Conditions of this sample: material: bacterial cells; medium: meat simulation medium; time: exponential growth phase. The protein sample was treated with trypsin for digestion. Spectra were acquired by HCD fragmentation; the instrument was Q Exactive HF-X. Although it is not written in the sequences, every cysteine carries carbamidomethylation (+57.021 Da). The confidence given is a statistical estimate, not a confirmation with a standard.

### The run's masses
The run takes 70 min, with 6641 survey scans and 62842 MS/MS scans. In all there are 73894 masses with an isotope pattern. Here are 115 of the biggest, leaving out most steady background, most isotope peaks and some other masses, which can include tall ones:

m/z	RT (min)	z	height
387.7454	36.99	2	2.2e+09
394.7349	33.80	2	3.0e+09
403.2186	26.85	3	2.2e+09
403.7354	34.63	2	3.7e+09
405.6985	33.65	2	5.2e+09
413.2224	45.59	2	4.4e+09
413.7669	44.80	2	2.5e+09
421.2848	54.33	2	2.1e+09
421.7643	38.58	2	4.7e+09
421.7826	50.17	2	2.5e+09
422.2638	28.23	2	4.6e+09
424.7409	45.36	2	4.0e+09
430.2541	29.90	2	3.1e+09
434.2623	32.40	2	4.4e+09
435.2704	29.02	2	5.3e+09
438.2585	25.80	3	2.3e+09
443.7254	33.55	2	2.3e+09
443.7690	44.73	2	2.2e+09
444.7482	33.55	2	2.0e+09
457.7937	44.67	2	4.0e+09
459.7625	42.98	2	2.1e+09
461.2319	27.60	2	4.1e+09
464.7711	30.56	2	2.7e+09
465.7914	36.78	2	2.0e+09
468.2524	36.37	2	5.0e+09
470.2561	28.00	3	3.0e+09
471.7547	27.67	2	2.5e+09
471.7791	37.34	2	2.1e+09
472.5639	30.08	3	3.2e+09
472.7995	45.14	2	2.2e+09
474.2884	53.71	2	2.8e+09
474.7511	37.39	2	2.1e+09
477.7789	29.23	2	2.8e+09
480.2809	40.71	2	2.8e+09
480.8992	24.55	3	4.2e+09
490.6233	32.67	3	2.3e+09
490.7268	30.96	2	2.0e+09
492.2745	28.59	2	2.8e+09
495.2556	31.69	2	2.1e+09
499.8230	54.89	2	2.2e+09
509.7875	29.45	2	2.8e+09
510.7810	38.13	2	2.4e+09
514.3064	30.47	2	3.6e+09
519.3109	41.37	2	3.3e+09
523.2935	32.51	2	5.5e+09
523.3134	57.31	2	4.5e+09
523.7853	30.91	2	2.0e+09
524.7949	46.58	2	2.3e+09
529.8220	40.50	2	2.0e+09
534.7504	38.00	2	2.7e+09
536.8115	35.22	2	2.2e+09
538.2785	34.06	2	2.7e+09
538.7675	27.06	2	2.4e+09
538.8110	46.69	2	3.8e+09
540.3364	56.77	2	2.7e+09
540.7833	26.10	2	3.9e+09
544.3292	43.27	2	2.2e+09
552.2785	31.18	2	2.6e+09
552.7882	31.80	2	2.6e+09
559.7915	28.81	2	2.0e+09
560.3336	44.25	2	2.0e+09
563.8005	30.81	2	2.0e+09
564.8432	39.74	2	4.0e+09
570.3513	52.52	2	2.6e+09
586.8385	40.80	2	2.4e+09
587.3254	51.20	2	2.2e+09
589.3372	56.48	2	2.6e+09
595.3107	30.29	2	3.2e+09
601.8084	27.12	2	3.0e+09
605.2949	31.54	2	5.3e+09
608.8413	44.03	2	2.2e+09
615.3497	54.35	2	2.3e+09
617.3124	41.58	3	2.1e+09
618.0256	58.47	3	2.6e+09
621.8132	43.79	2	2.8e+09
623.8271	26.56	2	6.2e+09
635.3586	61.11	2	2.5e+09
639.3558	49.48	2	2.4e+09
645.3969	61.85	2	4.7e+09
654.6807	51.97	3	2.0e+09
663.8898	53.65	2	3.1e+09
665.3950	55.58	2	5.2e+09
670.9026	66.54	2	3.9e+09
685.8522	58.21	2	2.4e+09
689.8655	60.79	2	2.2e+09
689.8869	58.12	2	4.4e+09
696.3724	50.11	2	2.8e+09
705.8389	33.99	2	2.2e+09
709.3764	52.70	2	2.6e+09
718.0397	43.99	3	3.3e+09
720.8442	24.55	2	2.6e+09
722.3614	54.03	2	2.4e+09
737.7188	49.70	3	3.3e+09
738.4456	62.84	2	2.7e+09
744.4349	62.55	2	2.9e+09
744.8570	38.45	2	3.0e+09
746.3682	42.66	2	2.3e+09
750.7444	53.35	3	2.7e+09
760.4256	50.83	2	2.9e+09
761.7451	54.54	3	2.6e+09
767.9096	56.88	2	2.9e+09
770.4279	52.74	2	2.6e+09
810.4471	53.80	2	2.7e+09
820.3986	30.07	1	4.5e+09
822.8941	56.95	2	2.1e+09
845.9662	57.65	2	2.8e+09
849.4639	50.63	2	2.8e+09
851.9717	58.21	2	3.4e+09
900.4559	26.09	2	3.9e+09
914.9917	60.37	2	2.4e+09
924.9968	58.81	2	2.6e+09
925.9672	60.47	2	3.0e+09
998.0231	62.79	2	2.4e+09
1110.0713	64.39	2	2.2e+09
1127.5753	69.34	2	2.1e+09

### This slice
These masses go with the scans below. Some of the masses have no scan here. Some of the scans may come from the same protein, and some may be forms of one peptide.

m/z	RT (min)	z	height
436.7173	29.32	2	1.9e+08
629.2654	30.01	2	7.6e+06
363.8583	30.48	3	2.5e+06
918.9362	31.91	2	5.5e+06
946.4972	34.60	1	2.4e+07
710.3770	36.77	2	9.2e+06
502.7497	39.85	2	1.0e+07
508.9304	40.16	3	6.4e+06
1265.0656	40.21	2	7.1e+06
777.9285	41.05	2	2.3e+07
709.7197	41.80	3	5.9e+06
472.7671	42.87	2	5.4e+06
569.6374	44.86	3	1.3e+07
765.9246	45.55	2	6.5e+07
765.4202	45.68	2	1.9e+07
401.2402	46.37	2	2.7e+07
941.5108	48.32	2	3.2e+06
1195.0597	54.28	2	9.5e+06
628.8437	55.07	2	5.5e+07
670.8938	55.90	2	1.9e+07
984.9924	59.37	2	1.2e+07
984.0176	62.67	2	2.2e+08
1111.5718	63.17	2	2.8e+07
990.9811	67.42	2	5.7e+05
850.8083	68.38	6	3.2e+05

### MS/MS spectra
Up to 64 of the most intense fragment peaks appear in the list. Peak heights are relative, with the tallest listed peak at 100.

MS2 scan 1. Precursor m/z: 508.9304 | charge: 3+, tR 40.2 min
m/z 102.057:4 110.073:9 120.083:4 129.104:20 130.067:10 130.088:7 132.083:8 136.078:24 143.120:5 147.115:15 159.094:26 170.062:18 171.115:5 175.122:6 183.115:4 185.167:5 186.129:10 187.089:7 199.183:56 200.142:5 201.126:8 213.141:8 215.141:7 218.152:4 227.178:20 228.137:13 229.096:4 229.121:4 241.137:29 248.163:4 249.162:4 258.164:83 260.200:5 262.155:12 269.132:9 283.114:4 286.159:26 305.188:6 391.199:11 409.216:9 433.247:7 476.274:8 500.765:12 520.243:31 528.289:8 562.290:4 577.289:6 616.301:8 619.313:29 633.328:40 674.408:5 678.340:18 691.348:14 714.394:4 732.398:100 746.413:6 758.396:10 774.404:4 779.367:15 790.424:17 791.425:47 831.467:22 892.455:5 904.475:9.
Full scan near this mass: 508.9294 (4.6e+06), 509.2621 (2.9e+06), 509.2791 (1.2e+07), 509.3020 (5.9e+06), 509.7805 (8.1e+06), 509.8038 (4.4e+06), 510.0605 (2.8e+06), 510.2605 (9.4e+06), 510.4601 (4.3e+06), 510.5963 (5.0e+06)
Candidates: {"AKDTAEYIIEESR": "99%"}
From: Histidine phosphatase family protein (RAK27_15150, A0AAW9JXI5)
Peak annotations:
- 102.057: immonium E
- 136.078: immonium Y
- 175.122: y1
- 183.115: b2-NH3
- 200.142: b2
- 262.155: y2
- 391.199: y3
- 520.243: y4
- 616.301: b6
- 633.328: y5
- 746.413: y6
- 779.367: b7
- 892.455: b8
Probably mixed in: WVLGEQSAK (2+), giving y1 147.115, y2 218.152, b2 286.159, y3 305.188, y4 433.247, y5 562.290, y6 619.313, y7 732.398, y8 831.467

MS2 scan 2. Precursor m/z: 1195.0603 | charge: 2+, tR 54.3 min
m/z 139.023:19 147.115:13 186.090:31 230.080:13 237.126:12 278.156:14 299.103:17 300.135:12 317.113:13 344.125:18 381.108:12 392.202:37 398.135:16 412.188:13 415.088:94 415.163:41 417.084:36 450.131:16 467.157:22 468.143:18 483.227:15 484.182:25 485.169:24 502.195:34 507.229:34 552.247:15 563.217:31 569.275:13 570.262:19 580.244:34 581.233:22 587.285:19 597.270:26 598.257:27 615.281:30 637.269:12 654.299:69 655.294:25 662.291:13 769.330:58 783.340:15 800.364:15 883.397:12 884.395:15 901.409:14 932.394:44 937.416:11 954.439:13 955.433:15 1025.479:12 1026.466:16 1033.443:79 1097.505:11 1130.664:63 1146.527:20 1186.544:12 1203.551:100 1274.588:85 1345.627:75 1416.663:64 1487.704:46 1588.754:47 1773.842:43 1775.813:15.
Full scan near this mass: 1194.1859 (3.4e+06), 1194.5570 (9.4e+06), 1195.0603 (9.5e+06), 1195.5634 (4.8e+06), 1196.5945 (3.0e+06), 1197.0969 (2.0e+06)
Candidates: {"ANNDSIGQTAAAAGLTYDFDNMK with an M+1 precursor": "99%"}
From: DsbA family oxidoreductase (RAK27_03725, A0AAW9JT37)
Peak annotations:
- 147.115: y1
- 186.090: b2
- 230.080: int(ND)
- 278.156: y2
- 299.103: int(NDS-H2O)
- 300.135: b3
- 317.113: int(NDS)
- 344.125: int(NND)
- 392.202: y3
- 398.135: b4-NH3
- 415.163: b4
- 484.182: b5-H2O
- 485.169: b5-NH3
- 502.195: b5
- 507.229: y4
- 587.285: a6
- 597.270: b6-H2O
- 598.257: b6-NH3
- 615.281: b6
- 637.269: y5-NH3
- 654.299: y5
- 769.330: y6
- 783.340: b8-NH3
- 800.364: b8
- 883.397: b9-H2O
- 884.395: b9-H2O 13C
- 901.409: b9
- 932.394: y7
- 954.439: b10-H2O
- 955.433: b10-NH3
- 1025.479: b11-H2O
- 1026.466: b11-NH3
- 1033.443: y8
- 1097.505: b12-NH3
- 1146.527: y9
- 1203.551: y10
- 1274.588: y11
- 1345.627: y12
- 1416.663: y13
- 1487.704: y14
- 1588.754: y15
- 1773.842: y17

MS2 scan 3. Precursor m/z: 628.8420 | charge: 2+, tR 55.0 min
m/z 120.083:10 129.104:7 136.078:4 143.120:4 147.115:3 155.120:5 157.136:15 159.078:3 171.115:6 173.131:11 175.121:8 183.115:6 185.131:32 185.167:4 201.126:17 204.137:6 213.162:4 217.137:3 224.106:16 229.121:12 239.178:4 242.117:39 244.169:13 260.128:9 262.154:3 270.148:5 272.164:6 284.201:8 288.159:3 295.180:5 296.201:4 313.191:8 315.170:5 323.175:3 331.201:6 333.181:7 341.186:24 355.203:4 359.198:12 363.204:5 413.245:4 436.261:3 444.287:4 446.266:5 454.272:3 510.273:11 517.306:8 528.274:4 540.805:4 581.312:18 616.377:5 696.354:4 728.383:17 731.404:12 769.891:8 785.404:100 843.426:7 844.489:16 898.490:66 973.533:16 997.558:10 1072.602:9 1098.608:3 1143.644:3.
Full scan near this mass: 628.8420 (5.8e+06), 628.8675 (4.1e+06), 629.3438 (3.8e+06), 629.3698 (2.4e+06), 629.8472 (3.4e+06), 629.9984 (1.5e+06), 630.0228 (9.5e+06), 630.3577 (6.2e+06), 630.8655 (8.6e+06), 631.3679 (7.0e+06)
Candidates: {"ASTVLGFAFTSR": "99%"}
From: L-cystine uptake protein TcyP (RAK27_02330, A0AAW9JPJ7)
Peak annotations:
- 120.083: immonium F
- 143.120: int(LG-CO)
- 159.078: b2
- 171.115: int(LG)
- 173.131: int(TV-CO)
- 175.121: y1
- 183.115: int(TV-H2O)
- 185.167: int(VL-CO)
- 201.126: int(TV)
- 213.162: int(VL)
- 242.117: b3-H2O
- 260.128: b3
- 262.154: y2
- 270.148: int(STV-H2O)
- 288.159: int(STV)
- 331.201: a4
- 341.186: b4-H2O
- 359.198: b4
- 363.204: y3
- 454.272: b5-H2O
- 510.273: y4
- 540.805: y10-H2O^2+
- 581.312: y5
- 728.383: y6
- 785.404: y7
- 898.490: y8
- 997.558: y9
- 1098.608: y10
Probably mixed in: LAVELDVAIEGK (2+), giving y1 147.115, b2 185.131, y2 204.137, b3 284.201, y3 333.181, b4 413.245, y4 446.266, y5 517.306, y6 616.377, y7 731.404, y8 844.489, y9 973.533, y10 1072.602, y11 1143.644

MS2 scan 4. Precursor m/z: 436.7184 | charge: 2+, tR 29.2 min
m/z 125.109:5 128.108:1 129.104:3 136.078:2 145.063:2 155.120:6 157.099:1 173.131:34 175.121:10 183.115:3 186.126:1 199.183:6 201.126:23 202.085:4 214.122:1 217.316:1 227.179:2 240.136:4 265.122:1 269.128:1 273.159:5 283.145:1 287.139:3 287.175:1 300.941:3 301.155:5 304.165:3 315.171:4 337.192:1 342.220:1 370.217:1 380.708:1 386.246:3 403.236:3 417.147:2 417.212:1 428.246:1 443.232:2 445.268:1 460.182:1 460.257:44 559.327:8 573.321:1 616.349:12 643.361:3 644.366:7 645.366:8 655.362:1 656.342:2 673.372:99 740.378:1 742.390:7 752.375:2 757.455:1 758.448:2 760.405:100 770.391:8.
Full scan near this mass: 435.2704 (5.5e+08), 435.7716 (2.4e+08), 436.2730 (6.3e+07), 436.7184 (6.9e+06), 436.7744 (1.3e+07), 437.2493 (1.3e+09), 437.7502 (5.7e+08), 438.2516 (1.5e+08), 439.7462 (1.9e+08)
Candidates: unassigned

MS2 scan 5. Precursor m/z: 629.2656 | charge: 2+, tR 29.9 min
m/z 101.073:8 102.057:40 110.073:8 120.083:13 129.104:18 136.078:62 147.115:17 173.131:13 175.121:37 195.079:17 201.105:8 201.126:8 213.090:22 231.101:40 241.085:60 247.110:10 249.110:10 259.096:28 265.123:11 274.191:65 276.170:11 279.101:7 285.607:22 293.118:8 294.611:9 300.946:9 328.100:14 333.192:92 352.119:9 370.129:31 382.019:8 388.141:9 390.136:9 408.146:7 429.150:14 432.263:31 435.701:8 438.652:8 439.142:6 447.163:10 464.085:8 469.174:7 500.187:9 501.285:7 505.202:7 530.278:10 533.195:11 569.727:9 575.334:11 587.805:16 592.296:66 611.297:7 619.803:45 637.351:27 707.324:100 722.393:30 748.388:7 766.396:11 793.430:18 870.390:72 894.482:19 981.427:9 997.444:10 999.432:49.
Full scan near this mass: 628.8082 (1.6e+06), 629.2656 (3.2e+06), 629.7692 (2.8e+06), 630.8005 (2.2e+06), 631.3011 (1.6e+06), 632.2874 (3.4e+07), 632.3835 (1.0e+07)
Candidates: {"EEEYDCVGTR": "99%"}
From: Glycosyltransferase family 2 protein (RAK27_08990, A0AAW9JZ54)
Peak annotations:
- 102.057: a1
- 136.078: immonium Y
- 175.121: y1
- 231.101: a2
- 241.085: b2-H2O
- 259.096: b2
- 265.123: int(EY-CO)
- 276.170: y2
- 279.101: int(YD)
- 293.118: int(EY)
- 333.192: y3
- 370.129: b3-H2O
- 388.141: b3
- 390.136: int(EYD-H2O)
- 408.146: int(EYD)
- 432.263: y4
- 435.701: y7^2+
- 533.195: b4-H2O
- 592.296: y5
- 707.324: y6
- 870.390: y7
- 981.427: y8-H2O
- 999.432: y8

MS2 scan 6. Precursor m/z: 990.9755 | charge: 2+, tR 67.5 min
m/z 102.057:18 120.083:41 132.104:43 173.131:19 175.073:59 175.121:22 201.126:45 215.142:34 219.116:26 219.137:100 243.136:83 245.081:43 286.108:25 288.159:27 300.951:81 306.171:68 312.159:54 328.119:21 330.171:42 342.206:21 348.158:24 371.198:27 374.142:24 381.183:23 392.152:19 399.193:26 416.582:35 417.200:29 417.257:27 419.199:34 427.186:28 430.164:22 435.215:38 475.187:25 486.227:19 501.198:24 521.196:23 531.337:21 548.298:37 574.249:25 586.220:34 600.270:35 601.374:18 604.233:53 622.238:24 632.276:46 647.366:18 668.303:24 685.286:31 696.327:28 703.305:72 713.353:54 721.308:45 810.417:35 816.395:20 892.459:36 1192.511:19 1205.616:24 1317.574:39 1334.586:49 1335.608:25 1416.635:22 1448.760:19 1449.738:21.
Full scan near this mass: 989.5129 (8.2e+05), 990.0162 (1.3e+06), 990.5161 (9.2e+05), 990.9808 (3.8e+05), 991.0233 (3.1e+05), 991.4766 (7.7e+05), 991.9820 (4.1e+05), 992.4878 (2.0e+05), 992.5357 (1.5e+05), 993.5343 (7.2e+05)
Candidates: {"EFDETVLNDEAAVIESSI": "90%"}
From: L-cystine uptake protein TcyP (RAK27_02330, A0AAW9JPJ7)
Peak annotations:
- 102.057: a1
- 120.083: immonium F
- 132.104: y1
- 201.126: y2-H2O
- 219.137: y2
- 288.159: y3-H2O
- 306.171: y3
- 312.159: int(ETV-H2O)
- 330.171: int(ETV)
- 342.206: int(VIE)
- 371.198: int(EAAV)
- 374.142: b3-H2O
- 392.152: b3
- 417.200: y4-H2O
- 430.164: int(NDEA)
- 435.215: y4
- 521.196: b4
- 548.298: y5
- 604.233: b5-H2O
- 622.238: b5
- 647.366: y6
- 703.305: b6-H2O
- 721.308: b6
- 816.395: b7-H2O
- 1192.511: b10
- 1317.574: b12-NH3
- 1334.586: b12
- 1416.635: b13-NH3

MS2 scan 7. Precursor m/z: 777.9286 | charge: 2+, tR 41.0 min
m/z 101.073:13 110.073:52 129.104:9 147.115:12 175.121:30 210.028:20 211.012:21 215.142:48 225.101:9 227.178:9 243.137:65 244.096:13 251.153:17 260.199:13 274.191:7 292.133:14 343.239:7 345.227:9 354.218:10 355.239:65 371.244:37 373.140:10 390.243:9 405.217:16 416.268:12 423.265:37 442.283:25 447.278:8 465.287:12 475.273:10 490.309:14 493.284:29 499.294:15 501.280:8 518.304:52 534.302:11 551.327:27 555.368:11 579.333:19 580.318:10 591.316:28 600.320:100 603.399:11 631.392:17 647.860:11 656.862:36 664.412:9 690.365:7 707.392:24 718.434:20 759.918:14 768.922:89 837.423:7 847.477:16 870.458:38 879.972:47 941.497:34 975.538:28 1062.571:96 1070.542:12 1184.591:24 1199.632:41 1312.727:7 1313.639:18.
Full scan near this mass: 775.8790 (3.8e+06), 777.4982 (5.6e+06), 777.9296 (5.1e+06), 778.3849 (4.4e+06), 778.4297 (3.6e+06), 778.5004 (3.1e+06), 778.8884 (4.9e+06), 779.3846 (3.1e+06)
Candidates: {"EIIHSQEYLAPVR": "99%"}
From: DsbA family oxidoreductase (RAK27_03725, A0AAW9JT37)
Peak annotations:
- 101.073: immonium Q
- 110.073: immonium H
- 175.121: y1
- 215.142: a2
- 225.101: int(HS)
- 227.178: int(II)
- 243.137: b2
- 251.153: int(IH)
- 274.191: y2
- 354.218: y3-NH3
- 371.244: y3
- 442.283: y4
- 465.287: a4
- 475.273: b4-H2O
- 493.284: b4
- 555.368: y5
- 580.318: b5
- 591.316: y10-H2O^2+
- 600.320: y10^2+
- 647.860: y11-H2O^2+
- 656.862: y11^2+
- 690.365: b6-H2O
- 718.434: y6
- 768.922: precursor-H2O^2+
- 837.423: b7
- 847.477: y7
- 975.538: y8
- 1062.571: y9
- 1199.632: y10
- 1312.727: y11
Probably mixed in: LEENEAYQYAAVR (2+), giving y3 345.227, y4 416.268, y5 579.333, y6 707.392, y7 870.458, y8 941.497, y9 1070.542, y10 1184.591

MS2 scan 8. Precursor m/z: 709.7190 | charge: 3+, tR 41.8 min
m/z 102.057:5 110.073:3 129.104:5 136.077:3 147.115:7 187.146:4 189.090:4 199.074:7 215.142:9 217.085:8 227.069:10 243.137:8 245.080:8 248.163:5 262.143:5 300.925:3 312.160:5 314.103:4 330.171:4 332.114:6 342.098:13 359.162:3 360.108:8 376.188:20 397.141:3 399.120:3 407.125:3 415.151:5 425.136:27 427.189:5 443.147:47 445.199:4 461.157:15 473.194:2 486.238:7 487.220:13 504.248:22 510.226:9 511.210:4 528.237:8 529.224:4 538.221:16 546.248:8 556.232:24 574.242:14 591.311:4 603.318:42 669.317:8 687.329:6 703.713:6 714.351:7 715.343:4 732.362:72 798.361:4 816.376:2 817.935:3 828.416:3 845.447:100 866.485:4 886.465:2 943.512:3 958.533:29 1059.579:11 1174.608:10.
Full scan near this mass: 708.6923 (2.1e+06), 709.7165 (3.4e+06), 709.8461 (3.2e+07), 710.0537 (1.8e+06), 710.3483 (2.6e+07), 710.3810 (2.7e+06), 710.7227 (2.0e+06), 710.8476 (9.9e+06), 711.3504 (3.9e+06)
Candidates: {"EIIHSQEYLAPVRVDETK": "90%"}
From: DsbA family oxidoreductase (RAK27_03725, A0AAW9JT37)
Peak annotations:
- 102.057: a1
- 110.073: immonium H
- 129.104: y1-H2O
- 136.077: immonium Y
- 147.115: y1
- 215.142: a2
- 243.137: b2
- 248.163: y2
- 591.311: y5
- 703.713: precursor-H2O^3+
- 817.935: y14^2+
- 886.465: y15^2+

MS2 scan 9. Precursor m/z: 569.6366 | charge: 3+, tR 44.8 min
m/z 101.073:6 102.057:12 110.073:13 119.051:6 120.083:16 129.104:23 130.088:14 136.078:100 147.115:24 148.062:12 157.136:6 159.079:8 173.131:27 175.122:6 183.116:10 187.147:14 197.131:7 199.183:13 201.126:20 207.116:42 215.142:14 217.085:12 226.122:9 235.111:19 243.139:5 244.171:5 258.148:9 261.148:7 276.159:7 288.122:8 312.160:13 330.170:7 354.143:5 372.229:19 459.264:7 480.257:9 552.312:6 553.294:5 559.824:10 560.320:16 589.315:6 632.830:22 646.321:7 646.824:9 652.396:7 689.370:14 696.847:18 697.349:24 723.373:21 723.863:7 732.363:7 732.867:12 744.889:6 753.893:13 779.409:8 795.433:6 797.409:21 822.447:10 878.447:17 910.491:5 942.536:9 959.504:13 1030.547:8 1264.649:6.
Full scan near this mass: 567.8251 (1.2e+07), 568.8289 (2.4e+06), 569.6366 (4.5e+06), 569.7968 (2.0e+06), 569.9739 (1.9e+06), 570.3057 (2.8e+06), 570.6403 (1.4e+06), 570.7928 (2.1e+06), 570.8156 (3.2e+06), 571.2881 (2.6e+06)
Candidates: {"LSEISFAHVYTSPQK": "99%"}
From: Histidine phosphatase family protein (RAK27_15150, A0AAW9JXI5)
Peak annotations:
- 101.073: immonium Q
- 102.057: immonium E
- 110.073: immonium H
- 120.083: immonium F
- 129.104: y1-H2O
- 130.088: y1-NH3
- 136.078: immonium Y
- 147.115: y1
- 173.131: a2
- 183.116: b2-H2O
- 201.126: b2
- 207.116: int(SF-CO)
- 215.142: int(EI-CO)
- 217.085: int(SE)
- 226.122: int(PQ)
- 235.111: int(SF)
- 243.139: int(EI)
- 258.148: y2-NH3
- 312.160: b3-H2O
- 330.170: b3
- 372.229: y3
- 459.264: y4
- 480.257: y8^2+
- 589.315: y10^2+
- 632.830: y11^2+
- 689.370: y12^2+
- 723.373: y6
- 744.889: y13-H2O^2+
- 753.893: y13^2+
- 797.409: y14^2+
- 822.447: y7
- 959.504: y8
- 1030.547: y9
- 1264.649: y11

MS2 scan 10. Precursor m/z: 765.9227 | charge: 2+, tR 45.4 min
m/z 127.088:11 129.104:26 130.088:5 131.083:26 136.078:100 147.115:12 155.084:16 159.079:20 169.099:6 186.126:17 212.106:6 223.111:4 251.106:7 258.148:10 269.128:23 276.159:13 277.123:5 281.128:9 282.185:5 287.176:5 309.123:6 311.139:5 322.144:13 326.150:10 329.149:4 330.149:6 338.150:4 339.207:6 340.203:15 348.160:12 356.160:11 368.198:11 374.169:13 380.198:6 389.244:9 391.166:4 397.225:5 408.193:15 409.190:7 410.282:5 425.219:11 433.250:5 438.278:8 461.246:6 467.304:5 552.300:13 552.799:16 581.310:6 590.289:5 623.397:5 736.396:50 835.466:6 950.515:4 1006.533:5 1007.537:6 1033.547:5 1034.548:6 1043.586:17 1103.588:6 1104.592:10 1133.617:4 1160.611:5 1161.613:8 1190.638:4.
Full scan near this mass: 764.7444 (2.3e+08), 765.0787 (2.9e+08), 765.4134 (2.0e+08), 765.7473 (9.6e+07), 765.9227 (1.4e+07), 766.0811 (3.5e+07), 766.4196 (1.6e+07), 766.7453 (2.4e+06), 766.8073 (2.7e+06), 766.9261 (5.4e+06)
Candidates: {"SSAGAIPLNIETQTK with an M+1 precursor": "60%"}
From: L-cystine uptake protein TcyP (RAK27_02330, A0AAW9JPJ7), if the peptide is right
Peak annotations:
- 130.088: y1-NH3
- 147.115: y1
- 356.160: b5-H2O
- 374.169: b5
- 1043.586: y9

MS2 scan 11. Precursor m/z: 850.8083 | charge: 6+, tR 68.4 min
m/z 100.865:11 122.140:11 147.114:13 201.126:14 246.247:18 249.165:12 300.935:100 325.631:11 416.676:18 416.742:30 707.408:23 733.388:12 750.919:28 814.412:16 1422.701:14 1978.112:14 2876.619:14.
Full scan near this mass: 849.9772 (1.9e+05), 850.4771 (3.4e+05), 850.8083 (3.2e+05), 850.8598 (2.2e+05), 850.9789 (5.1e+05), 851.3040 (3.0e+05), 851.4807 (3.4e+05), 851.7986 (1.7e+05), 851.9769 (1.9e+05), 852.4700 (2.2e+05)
Candidates: none found

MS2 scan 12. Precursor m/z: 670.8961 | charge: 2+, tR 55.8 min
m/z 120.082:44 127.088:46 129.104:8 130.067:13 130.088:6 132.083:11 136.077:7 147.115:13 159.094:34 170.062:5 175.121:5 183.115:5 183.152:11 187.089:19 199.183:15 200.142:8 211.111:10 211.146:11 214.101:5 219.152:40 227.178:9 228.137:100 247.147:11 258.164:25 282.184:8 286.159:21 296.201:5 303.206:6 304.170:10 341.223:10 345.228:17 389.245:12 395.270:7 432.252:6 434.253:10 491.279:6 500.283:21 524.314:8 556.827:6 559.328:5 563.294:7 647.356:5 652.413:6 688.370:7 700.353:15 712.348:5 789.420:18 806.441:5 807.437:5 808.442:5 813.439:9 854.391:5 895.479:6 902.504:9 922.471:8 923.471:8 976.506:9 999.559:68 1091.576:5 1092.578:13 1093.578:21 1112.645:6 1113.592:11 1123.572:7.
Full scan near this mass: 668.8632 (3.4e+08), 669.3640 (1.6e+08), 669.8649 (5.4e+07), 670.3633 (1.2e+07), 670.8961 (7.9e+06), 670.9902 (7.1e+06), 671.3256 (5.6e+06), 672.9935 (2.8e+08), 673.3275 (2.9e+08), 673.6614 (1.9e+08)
Candidates: {"LNLPLTEVDGLR with an M+1 precursor": "99%"}
From: Histidine phosphatase family protein (RAK27_15150, A0AAW9JXI5)
Peak annotations:
- 175.121: y1
- 200.142: a2
- 211.111: b2-NH3
- 228.137: b2
- 341.223: b3
- 345.228: y3
- 491.279: y9-H2O^2+
- 500.283: y9^2+
- 556.827: y10^2+
- 559.328: y5
- 652.413: b6
- 688.370: y6
- 789.420: y7
- 902.504: y8
- 999.559: y9
- 1112.645: y10

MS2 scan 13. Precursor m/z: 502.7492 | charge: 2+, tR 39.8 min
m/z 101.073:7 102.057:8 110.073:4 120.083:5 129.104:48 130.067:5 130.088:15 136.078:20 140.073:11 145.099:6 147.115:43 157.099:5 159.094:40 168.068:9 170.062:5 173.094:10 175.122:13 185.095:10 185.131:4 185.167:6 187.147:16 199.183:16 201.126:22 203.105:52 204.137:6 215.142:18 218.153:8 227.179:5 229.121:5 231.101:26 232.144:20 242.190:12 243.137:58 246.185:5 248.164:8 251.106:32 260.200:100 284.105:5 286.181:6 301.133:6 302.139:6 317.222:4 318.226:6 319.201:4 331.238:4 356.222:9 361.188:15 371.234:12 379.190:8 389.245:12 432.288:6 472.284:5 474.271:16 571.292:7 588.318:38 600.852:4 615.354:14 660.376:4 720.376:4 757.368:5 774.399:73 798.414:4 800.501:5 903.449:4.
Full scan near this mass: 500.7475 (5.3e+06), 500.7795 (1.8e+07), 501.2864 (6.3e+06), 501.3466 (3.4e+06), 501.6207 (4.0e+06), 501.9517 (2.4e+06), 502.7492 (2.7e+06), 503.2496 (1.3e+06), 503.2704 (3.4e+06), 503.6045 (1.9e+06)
Candidates: {"TEWNLEGR": "99%"}
From: Histidine phosphatase family protein (RAK27_15150, A0AAW9JXI5)
Peak annotations:
- 102.057: immonium E
- 159.094: immonium W
- 175.122: y1
- 203.105: a2
- 231.101: b2
- 232.144: y2
- 361.188: y3
- 379.190: y6-NH3^2+
- 474.271: y4
- 571.292: y5-NH3
- 588.318: y5
- 757.368: y6-NH3
- 774.399: y6
- 903.449: y7

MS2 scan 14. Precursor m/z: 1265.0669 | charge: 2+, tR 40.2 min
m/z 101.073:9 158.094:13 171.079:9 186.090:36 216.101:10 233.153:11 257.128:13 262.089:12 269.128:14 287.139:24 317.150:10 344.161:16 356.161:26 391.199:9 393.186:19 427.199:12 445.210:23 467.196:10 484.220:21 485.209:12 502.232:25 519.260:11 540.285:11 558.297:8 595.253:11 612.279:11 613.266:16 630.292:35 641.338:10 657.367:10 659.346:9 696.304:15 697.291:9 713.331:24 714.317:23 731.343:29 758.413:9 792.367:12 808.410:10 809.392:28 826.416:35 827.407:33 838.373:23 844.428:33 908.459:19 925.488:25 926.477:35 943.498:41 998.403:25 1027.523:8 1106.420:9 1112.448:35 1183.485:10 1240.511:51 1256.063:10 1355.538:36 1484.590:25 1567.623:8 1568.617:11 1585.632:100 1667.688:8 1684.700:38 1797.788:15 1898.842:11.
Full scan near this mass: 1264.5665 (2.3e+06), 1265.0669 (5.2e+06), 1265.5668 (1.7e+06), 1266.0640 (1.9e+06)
Candidates: {"NATSQQTLVTEDGANCKDDSCTI with an M+1 precursor": "99%"}
From: DsbA family oxidoreductase (RAK27_03725, A0AAW9JT37)
Peak annotations:
- 101.073: immonium Q
- 158.094: a2
- 186.090: b2
- 216.101: int(SQ)
- 233.153: y2
- 257.128: int(QQ)
- 262.089: int(CT)
- 269.128: b3-H2O
- 287.139: b3
- 317.150: int(TSQ)
- 344.161: int(SQQ)
- 356.161: b4-H2O
- 393.186: y3
- 445.210: int(TSQQ)
- 484.220: b5-H2O
- 485.209: b5-NH3
- 502.232: b5
- 595.253: y5
- 612.279: b6-H2O
- 613.266: b6-NH3
- 630.292: b6
- 713.331: b7-H2O
- 714.317: b7-NH3
- 731.343: b7
- 826.416: b8-H2O
- 827.407: b8-NH3
- 838.373: y7
- 844.428: b8
- 925.488: b9-H2O
- 926.477: b9-NH3
- 943.498: b9
- 998.403: y8
- 1027.523: b10-NH3
- 1112.448: y9
- 1183.485: y10
- 1240.511: y11
- 1355.538: y12
- 1484.590: y13
- 1567.623: y14-H2O
- 1568.617: y14-NH3
- 1585.632: y14
- 1667.688: y15-NH3
- 1684.700: y15
- 1797.788: y16
- 1898.842: y17

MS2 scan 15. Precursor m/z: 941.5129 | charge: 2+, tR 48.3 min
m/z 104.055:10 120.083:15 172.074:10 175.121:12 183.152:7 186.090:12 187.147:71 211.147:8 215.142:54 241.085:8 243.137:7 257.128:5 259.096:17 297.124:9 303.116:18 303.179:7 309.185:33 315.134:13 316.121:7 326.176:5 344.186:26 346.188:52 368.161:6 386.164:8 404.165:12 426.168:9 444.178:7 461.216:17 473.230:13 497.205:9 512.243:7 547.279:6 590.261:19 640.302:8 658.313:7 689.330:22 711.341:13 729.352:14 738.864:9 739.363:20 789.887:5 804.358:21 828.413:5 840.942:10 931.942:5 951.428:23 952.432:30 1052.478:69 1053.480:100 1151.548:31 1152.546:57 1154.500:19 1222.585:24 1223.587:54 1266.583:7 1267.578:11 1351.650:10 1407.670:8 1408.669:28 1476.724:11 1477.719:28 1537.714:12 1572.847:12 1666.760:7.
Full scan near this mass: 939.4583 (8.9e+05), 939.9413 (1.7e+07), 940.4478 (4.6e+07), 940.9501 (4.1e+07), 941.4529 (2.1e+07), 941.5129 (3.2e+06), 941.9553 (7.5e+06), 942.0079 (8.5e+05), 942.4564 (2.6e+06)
Candidates: no confident match

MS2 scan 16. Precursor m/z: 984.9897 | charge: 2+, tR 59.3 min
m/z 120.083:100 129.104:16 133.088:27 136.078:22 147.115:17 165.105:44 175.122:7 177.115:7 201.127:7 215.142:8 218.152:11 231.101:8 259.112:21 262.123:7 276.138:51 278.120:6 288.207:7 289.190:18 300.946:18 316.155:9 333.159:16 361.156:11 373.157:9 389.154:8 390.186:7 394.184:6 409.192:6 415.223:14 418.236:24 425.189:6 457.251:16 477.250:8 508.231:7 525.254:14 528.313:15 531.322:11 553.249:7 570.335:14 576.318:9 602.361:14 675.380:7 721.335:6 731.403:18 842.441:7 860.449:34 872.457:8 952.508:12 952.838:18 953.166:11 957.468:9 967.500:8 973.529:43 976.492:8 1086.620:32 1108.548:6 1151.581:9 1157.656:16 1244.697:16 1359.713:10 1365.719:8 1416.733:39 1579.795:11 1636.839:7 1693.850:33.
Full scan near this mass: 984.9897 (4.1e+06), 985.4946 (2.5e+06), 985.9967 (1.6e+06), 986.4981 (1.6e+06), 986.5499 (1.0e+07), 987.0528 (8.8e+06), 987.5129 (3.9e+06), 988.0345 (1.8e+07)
Candidates: {"FQGGYGDSALLEEAIEAAK": "90%"}
From: Histidine phosphatase family protein (RAK27_15150, A0AAW9JXI5)
Peak annotations:
- 120.083: immonium F
- 129.104: y1-H2O
- 136.078: immonium Y
- 147.115: y1
- 201.127: y2-NH3
- 218.152: y2
- 259.112: b2-NH3
- 276.138: b2
- 289.190: y3
- 333.159: b3
- 373.157: b4-NH3
- 390.186: b4
- 418.236: y4
- 525.254: a5
- 531.322: y5
- 553.249: b5
- 602.361: y6
- 731.403: y7
- 842.441: y8-H2O
- 860.449: y8
- 973.529: y9
- 976.492: precursor-NH3^2+
- 1086.620: y10
- 1157.656: y11
- 1244.697: y12
- 1359.713: y13
- 1416.733: y14
- 1579.795: y15
- 1636.839: y16
- 1693.850: y17

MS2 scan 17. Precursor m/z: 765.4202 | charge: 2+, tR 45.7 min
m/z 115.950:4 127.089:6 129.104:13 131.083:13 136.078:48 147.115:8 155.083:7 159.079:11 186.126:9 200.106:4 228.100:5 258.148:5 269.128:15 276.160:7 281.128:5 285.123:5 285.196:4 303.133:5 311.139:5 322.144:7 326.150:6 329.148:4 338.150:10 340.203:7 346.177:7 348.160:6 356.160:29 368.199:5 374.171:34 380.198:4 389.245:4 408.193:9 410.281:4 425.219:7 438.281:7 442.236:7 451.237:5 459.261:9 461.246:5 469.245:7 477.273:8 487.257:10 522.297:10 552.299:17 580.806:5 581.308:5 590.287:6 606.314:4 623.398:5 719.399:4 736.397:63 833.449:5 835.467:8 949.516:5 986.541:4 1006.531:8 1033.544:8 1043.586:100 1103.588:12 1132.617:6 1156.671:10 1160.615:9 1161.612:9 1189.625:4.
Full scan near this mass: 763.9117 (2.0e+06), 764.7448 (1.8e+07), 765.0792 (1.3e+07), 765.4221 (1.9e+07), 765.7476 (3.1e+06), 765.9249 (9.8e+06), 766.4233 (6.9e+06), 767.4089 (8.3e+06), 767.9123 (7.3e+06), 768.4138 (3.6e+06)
Candidates: {"SSAGAIPLNIETQTK": "98%"}
From: L-cystine uptake protein TcyP (RAK27_02330, A0AAW9JPJ7)
Peak annotations:
- 129.104: y1-H2O
- 147.115: y1
- 200.106: int(AGA)
- 228.100: b3-H2O
- 285.123: b4-H2O
- 303.133: b4
- 346.177: a5
- 356.160: b5-H2O
- 374.171: b5
- 459.261: y4-H2O
- 469.245: b6-H2O
- 477.273: y4
- 487.257: b6
- 522.297: y9^2+
- 606.314: y5
- 719.399: y6
- 833.449: y7
- 1043.586: y9
- 1156.671: y10
Probably mixed in: SAYSTGKPALGVGPGNVPSYIEK (3+), giving b2 159.079, y2 276.160, b3 322.144, y3 389.245, y6 736.397, y7 835.467, y8 949.516, y9 1006.531, b11 1033.544, y10 1103.588, b12 1132.617, y11 1160.615

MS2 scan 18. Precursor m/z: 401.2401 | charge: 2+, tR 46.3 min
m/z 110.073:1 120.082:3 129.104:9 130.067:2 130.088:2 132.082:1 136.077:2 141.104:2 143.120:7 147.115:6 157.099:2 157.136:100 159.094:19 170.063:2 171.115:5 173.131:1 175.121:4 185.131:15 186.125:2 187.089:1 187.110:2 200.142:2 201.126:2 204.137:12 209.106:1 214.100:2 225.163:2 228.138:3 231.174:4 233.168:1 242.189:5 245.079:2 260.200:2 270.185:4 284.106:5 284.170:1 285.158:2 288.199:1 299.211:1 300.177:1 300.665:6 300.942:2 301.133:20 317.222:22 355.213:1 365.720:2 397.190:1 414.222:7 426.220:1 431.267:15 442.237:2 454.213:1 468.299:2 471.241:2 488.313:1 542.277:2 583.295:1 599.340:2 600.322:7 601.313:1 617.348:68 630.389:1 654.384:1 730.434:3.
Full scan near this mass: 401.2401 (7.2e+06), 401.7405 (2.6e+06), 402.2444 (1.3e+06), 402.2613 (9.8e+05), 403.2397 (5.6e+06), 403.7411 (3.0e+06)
Candidates: {"AIWNLGK": "99%"}
From: L-cystine uptake protein TcyP (RAK27_02330, A0AAW9JPJ7)
Peak annotations:
- 129.104: y1-H2O
- 130.088: y1-NH3
- 143.120: int(LG-CO)
- 147.115: y1
- 157.136: a2
- 159.094: immonium W
- 171.115: int(LG)
- 185.131: b2
- 186.125: y2-H2O
- 187.110: y2-NH3
- 200.142: int(NL-CO)
- 204.137: y2
- 228.138: int(NL)
- 285.158: int(NLG)
- 299.211: y3-H2O
- 300.177: int(IW)
- 300.665: y5-NH3^2+
- 301.133: int(WN)
- 317.222: y3
- 365.720: y6^2+
- 414.222: int(IWN)
- 431.267: y4
- 471.241: int(WNLG)
- 600.322: y5-NH3
- 617.348: y5
- 730.434: y6

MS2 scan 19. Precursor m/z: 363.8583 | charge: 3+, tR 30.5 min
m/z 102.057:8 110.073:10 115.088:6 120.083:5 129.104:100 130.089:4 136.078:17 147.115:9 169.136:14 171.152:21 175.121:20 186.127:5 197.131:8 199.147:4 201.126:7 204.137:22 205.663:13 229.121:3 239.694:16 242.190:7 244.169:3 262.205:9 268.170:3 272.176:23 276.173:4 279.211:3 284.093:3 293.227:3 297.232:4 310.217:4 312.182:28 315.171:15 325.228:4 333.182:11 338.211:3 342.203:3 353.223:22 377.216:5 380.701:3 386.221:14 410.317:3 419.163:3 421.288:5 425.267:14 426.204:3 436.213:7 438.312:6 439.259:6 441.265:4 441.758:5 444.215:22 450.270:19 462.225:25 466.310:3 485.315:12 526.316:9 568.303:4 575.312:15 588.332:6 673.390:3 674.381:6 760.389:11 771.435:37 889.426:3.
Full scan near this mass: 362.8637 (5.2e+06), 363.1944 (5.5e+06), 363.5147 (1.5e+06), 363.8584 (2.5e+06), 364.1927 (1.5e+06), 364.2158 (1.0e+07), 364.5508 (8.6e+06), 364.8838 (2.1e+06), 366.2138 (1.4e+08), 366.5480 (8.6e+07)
Candidates: {"NTNSFTIHR": "90%"}
From: DsbA family oxidoreductase (RAK27_03725, A0AAW9JT37)
Peak annotations:
- 110.073: immonium H
- 120.083: immonium F
- 175.121: y1
- 312.182: y2
- 425.267: y3
- 526.316: y4
- 673.390: y5

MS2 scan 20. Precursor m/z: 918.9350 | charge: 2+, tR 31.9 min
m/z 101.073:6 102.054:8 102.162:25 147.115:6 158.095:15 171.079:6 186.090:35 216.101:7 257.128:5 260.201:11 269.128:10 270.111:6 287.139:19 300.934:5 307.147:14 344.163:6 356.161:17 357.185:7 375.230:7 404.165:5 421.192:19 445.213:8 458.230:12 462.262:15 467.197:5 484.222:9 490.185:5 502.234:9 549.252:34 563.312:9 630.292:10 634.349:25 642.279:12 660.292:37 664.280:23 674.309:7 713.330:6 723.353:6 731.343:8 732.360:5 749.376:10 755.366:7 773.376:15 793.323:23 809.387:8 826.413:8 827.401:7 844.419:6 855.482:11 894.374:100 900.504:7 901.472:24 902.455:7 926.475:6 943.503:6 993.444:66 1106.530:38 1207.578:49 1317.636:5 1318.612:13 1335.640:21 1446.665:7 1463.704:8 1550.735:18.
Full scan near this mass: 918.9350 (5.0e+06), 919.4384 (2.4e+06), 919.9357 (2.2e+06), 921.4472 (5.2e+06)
Candidates: {"NATSQQTLVTEDGANCK": "99%"}
From: DsbA family oxidoreductase (RAK27_03725, A0AAW9JT37)
Peak annotations:
- 101.073: immonium Q
- 147.115: y1
- 158.095: a2
- 186.090: b2
- 216.101: int(SQ)
- 257.128: int(QQ)
- 269.128: b3-H2O
- 270.111: b3-NH3
- 287.139: b3
- 307.147: y2
- 344.163: int(SQQ)
- 356.161: b4-H2O
- 404.165: y3-NH3
- 421.192: y3
- 445.213: int(TSQQ)
- 484.222: b5-H2O
- 502.234: b5
- 549.252: y5
- 630.292: b6
- 664.280: y6
- 713.330: b7-H2O
- 723.353: y13-H2O^2+
- 731.343: b7
- 732.360: y13^2+
- 793.323: y7
- 826.413: b8-H2O
- 827.401: b8-NH3
- 844.419: b8
- 894.374: y8
- 926.475: b9-NH3
- 943.503: b9
- 993.444: y9
- 1106.530: y10
- 1207.578: y11
- 1317.636: y12-H2O
- 1318.612: y12-NH3
- 1335.640: y12
- 1446.665: y13-NH3
- 1463.704: y13
- 1550.735: y14

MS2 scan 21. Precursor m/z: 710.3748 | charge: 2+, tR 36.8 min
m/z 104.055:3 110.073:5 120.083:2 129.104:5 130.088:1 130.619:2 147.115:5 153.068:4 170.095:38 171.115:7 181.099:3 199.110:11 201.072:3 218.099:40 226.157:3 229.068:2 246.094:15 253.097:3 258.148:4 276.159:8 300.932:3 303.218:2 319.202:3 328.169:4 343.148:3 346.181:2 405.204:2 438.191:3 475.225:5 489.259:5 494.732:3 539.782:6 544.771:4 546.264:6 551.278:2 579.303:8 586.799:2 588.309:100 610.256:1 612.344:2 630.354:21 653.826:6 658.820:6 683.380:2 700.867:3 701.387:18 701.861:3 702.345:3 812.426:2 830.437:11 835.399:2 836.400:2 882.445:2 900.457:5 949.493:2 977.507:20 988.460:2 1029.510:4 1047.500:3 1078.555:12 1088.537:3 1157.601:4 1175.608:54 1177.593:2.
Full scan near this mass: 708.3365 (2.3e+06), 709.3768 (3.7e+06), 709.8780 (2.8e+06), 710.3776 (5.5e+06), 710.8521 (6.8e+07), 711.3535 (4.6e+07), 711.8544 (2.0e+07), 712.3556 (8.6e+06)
Candidates: {"HDEDIHQLIATK": "90%"}
From: DsbA family oxidoreductase (RAK27_03725, A0AAW9JT37)
Peak annotations:
- 110.073: immonium H
- 129.104: y1-H2O
- 130.088: y1-NH3
- 147.115: y1
- 253.097: b2
- 319.202: y3
- 438.191: b7^2+
- 494.732: b8^2+
- 551.278: b9^2+
- 586.799: b10^2+
- 610.256: b5
- 701.861: precursor-NH3^2+
- 988.460: b8
Probably mixed in: NMPTFEAPKEEK (2+), giving b2 246.094, y2 276.159, b3 343.148, y3 405.204, y5 630.354, y7 830.437, y8 977.507, y9 1078.555, y10 1175.608

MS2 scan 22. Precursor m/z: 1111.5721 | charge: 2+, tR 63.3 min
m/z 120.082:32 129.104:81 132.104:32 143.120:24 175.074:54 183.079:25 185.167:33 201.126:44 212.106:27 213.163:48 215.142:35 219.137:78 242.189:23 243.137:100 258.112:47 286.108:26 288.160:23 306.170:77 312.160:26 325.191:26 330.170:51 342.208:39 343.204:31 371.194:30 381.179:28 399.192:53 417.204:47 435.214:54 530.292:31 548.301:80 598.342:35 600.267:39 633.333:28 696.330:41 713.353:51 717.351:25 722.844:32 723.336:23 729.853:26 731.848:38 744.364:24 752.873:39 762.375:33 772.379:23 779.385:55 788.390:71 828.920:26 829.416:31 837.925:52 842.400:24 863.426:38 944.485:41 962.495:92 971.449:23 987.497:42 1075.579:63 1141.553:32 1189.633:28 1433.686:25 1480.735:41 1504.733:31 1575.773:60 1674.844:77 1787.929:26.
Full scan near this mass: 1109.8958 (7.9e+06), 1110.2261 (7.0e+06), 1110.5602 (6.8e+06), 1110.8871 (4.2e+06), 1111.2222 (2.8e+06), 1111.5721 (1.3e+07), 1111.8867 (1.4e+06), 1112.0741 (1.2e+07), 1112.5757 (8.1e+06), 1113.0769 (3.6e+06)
Relative to scan 6, this peptide measures about 241.19 Da heavier. Recurring here: that scan's y1, y2, y3, y4 and y5. Moved by the same mass: that scan's b3 to 633.333 (b5 here), b4 to 762.375 (b6 here), b5 to 863.426 (b7 here), b6 to 962.495 (b8 here), b10 to 1433.686 (b12 here).
Candidates: {"IKEFDETVLNDEAAVIESSI": "99%"}
From: L-cystine uptake protein TcyP (RAK27_02330, A0AAW9JPJ7)
Peak annotations:
- 120.082: immonium F
- 132.104: y1
- 175.074: int(SS)
- 185.167: int(VL-CO)
- 201.126: y2-H2O
- 213.163: int(VL)
- 215.142: int(IE-CO)
- 219.137: y2
- 242.189: b2
- 243.137: int(IE)
- 288.160: y3-H2O
- 306.170: y3
- 312.160: int(ETV-H2O)
- 330.170: int(ETV)
- 342.208: int(VIE)
- 371.194: int(EAAV)
- 417.204: y4-H2O
- 435.214: y4
- 530.292: y5-H2O
- 548.301: y5
- 633.333: b5
- 717.351: b12^2+
- 744.364: b6-H2O
- 752.873: b13^2+
- 762.375: b6
- 779.385: b14-H2O^2+
- 788.390: b14^2+
- 828.920: b15-H2O^2+
- 829.416: b15-NH3^2+
- 837.925: b15^2+
- 863.426: b7
- 944.485: b8-H2O
- 962.495: b8
- 1075.579: b9
- 1189.633: b10
- 1433.686: b12
- 1504.733: b13
- 1575.773: b14
- 1674.844: b15
- 1787.929: b16

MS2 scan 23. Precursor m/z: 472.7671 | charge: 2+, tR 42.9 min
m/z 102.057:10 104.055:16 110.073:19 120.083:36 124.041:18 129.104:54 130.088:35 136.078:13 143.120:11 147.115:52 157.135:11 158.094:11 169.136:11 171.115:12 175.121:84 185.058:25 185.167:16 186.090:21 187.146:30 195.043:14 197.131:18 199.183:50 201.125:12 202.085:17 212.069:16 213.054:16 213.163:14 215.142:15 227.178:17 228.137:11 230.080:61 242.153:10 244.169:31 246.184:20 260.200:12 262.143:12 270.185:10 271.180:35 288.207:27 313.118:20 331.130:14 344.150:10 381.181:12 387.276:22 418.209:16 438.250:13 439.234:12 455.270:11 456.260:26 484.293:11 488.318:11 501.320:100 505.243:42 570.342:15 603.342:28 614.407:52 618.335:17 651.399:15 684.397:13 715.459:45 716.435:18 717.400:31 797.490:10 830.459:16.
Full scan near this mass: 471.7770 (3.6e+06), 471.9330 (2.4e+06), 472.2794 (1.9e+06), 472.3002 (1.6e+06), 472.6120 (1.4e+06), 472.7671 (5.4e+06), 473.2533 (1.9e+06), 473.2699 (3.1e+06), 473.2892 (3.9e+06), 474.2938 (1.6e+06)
Candidates: {"DNTLNVLR": "99%"}
From: Glycosyltransferase family 2 protein (RAK27_08990, A0AAW9JZ54)
Peak annotations:
- 158.094: y1-NH3
- 175.121: y1
- 202.085: a2
- 212.069: b2-H2O
- 213.054: b2-NH3
- 230.080: b2
- 271.180: y2-NH3
- 288.207: y2
- 313.118: b3-H2O
- 331.130: b3
- 387.276: y3
- 484.293: y4-NH3
- 501.320: y4
- 614.407: y5
- 715.459: y6

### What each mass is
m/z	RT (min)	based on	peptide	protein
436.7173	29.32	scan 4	unlabelled	-
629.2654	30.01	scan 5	EEEYDCVGTR	Glycosyltransferase family 2 protein (A0AAW9JZ54)
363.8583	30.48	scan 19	NTNSFTIHR	DsbA family oxidoreductase (A0AAW9JT37)
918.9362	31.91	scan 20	NATSQQTLVTEDGANCK	DsbA family oxidoreductase (A0AAW9JT37)
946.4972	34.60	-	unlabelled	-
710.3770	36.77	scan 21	HDEDIHQLIATK	DsbA family oxidoreductase (A0AAW9JT37)
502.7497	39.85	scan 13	TEWNLEGR	Histidine phosphatase family protein (A0AAW9JXI5)
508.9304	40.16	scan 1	AKDTAEYIIEESR	Histidine phosphatase family protein (A0AAW9JXI5)
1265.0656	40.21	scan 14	NATSQQTLVTEDGANCKDDSCTI with an M+1 precursor	DsbA family oxidoreductase (A0AAW9JT37)
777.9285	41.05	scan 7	EIIHSQEYLAPVR	DsbA family oxidoreductase (A0AAW9JT37)
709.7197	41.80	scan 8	EIIHSQEYLAPVRVDETK	DsbA family oxidoreductase (A0AAW9JT37)
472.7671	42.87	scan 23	DNTLNVLR	Glycosyltransferase family 2 protein (A0AAW9JZ54)
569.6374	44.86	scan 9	LSEISFAHVYTSPQK	Histidine phosphatase family protein (A0AAW9JXI5)
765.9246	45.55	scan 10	SSAGAIPLNIETQTK with an M+1 precursor (uncertain)	L-cystine uptake protein TcyP (A0AAW9JPJ7), if the peptide is right
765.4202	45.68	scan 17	SSAGAIPLNIETQTK	L-cystine uptake protein TcyP (A0AAW9JPJ7)
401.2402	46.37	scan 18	AIWNLGK	L-cystine uptake protein TcyP (A0AAW9JPJ7)
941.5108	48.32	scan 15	unlabelled	-
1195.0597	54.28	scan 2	ANNDSIGQTAAAAGLTYDFDNMK with an M+1 precursor	DsbA family oxidoreductase (A0AAW9JT37)
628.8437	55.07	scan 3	ASTVLGFAFTSR	L-cystine uptake protein TcyP (A0AAW9JPJ7)
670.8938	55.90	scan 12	LNLPLTEVDGLR with an M+1 precursor	Histidine phosphatase family protein (A0AAW9JXI5)
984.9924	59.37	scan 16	FQGGYGDSALLEEAIEAAK	Histidine phosphatase family protein (A0AAW9JXI5)
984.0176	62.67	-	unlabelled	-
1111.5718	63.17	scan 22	IKEFDETVLNDEAAVIESSI	L-cystine uptake protein TcyP (A0AAW9JPJ7)
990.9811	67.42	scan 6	EFDETVLNDEAAVIESSI	L-cystine uptake protein TcyP (A0AAW9JPJ7)
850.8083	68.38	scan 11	unlabelled	-

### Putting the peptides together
- Scans 1, 9, 12, 13 and 16: 5 peptides of Histidine phosphatase family protein (RAK27_15150, A0AAW9JXI5). These scans cover residues 12-38, 44-58 and 60-84 of its 210 residues.
- Scans 2, 7, 8, 14, 19, 20 and 21: 7 peptides of DsbA family oxidoreductase (RAK27_03725, A0AAW9JT37). These scans cover residues 48-59, 69-100, 151-168 and 208-230 of its 230 residues.
- Scans 3, 6, 17, 18 and 22: 5 peptides of L-cystine uptake protein TcyP (RAK27_02330, A0AAW9JPJ7). These scans cover residues 256-262, 296-322 and 444-463 of its 463 residues. Scan 10 may belong here too.
- Scans 5 and 23: 2 peptides of Glycosyltransferase family 2 protein (RAK27_08990, A0AAW9JZ54). These scans cover residues 49-56 and 116-125 of its 315 residues.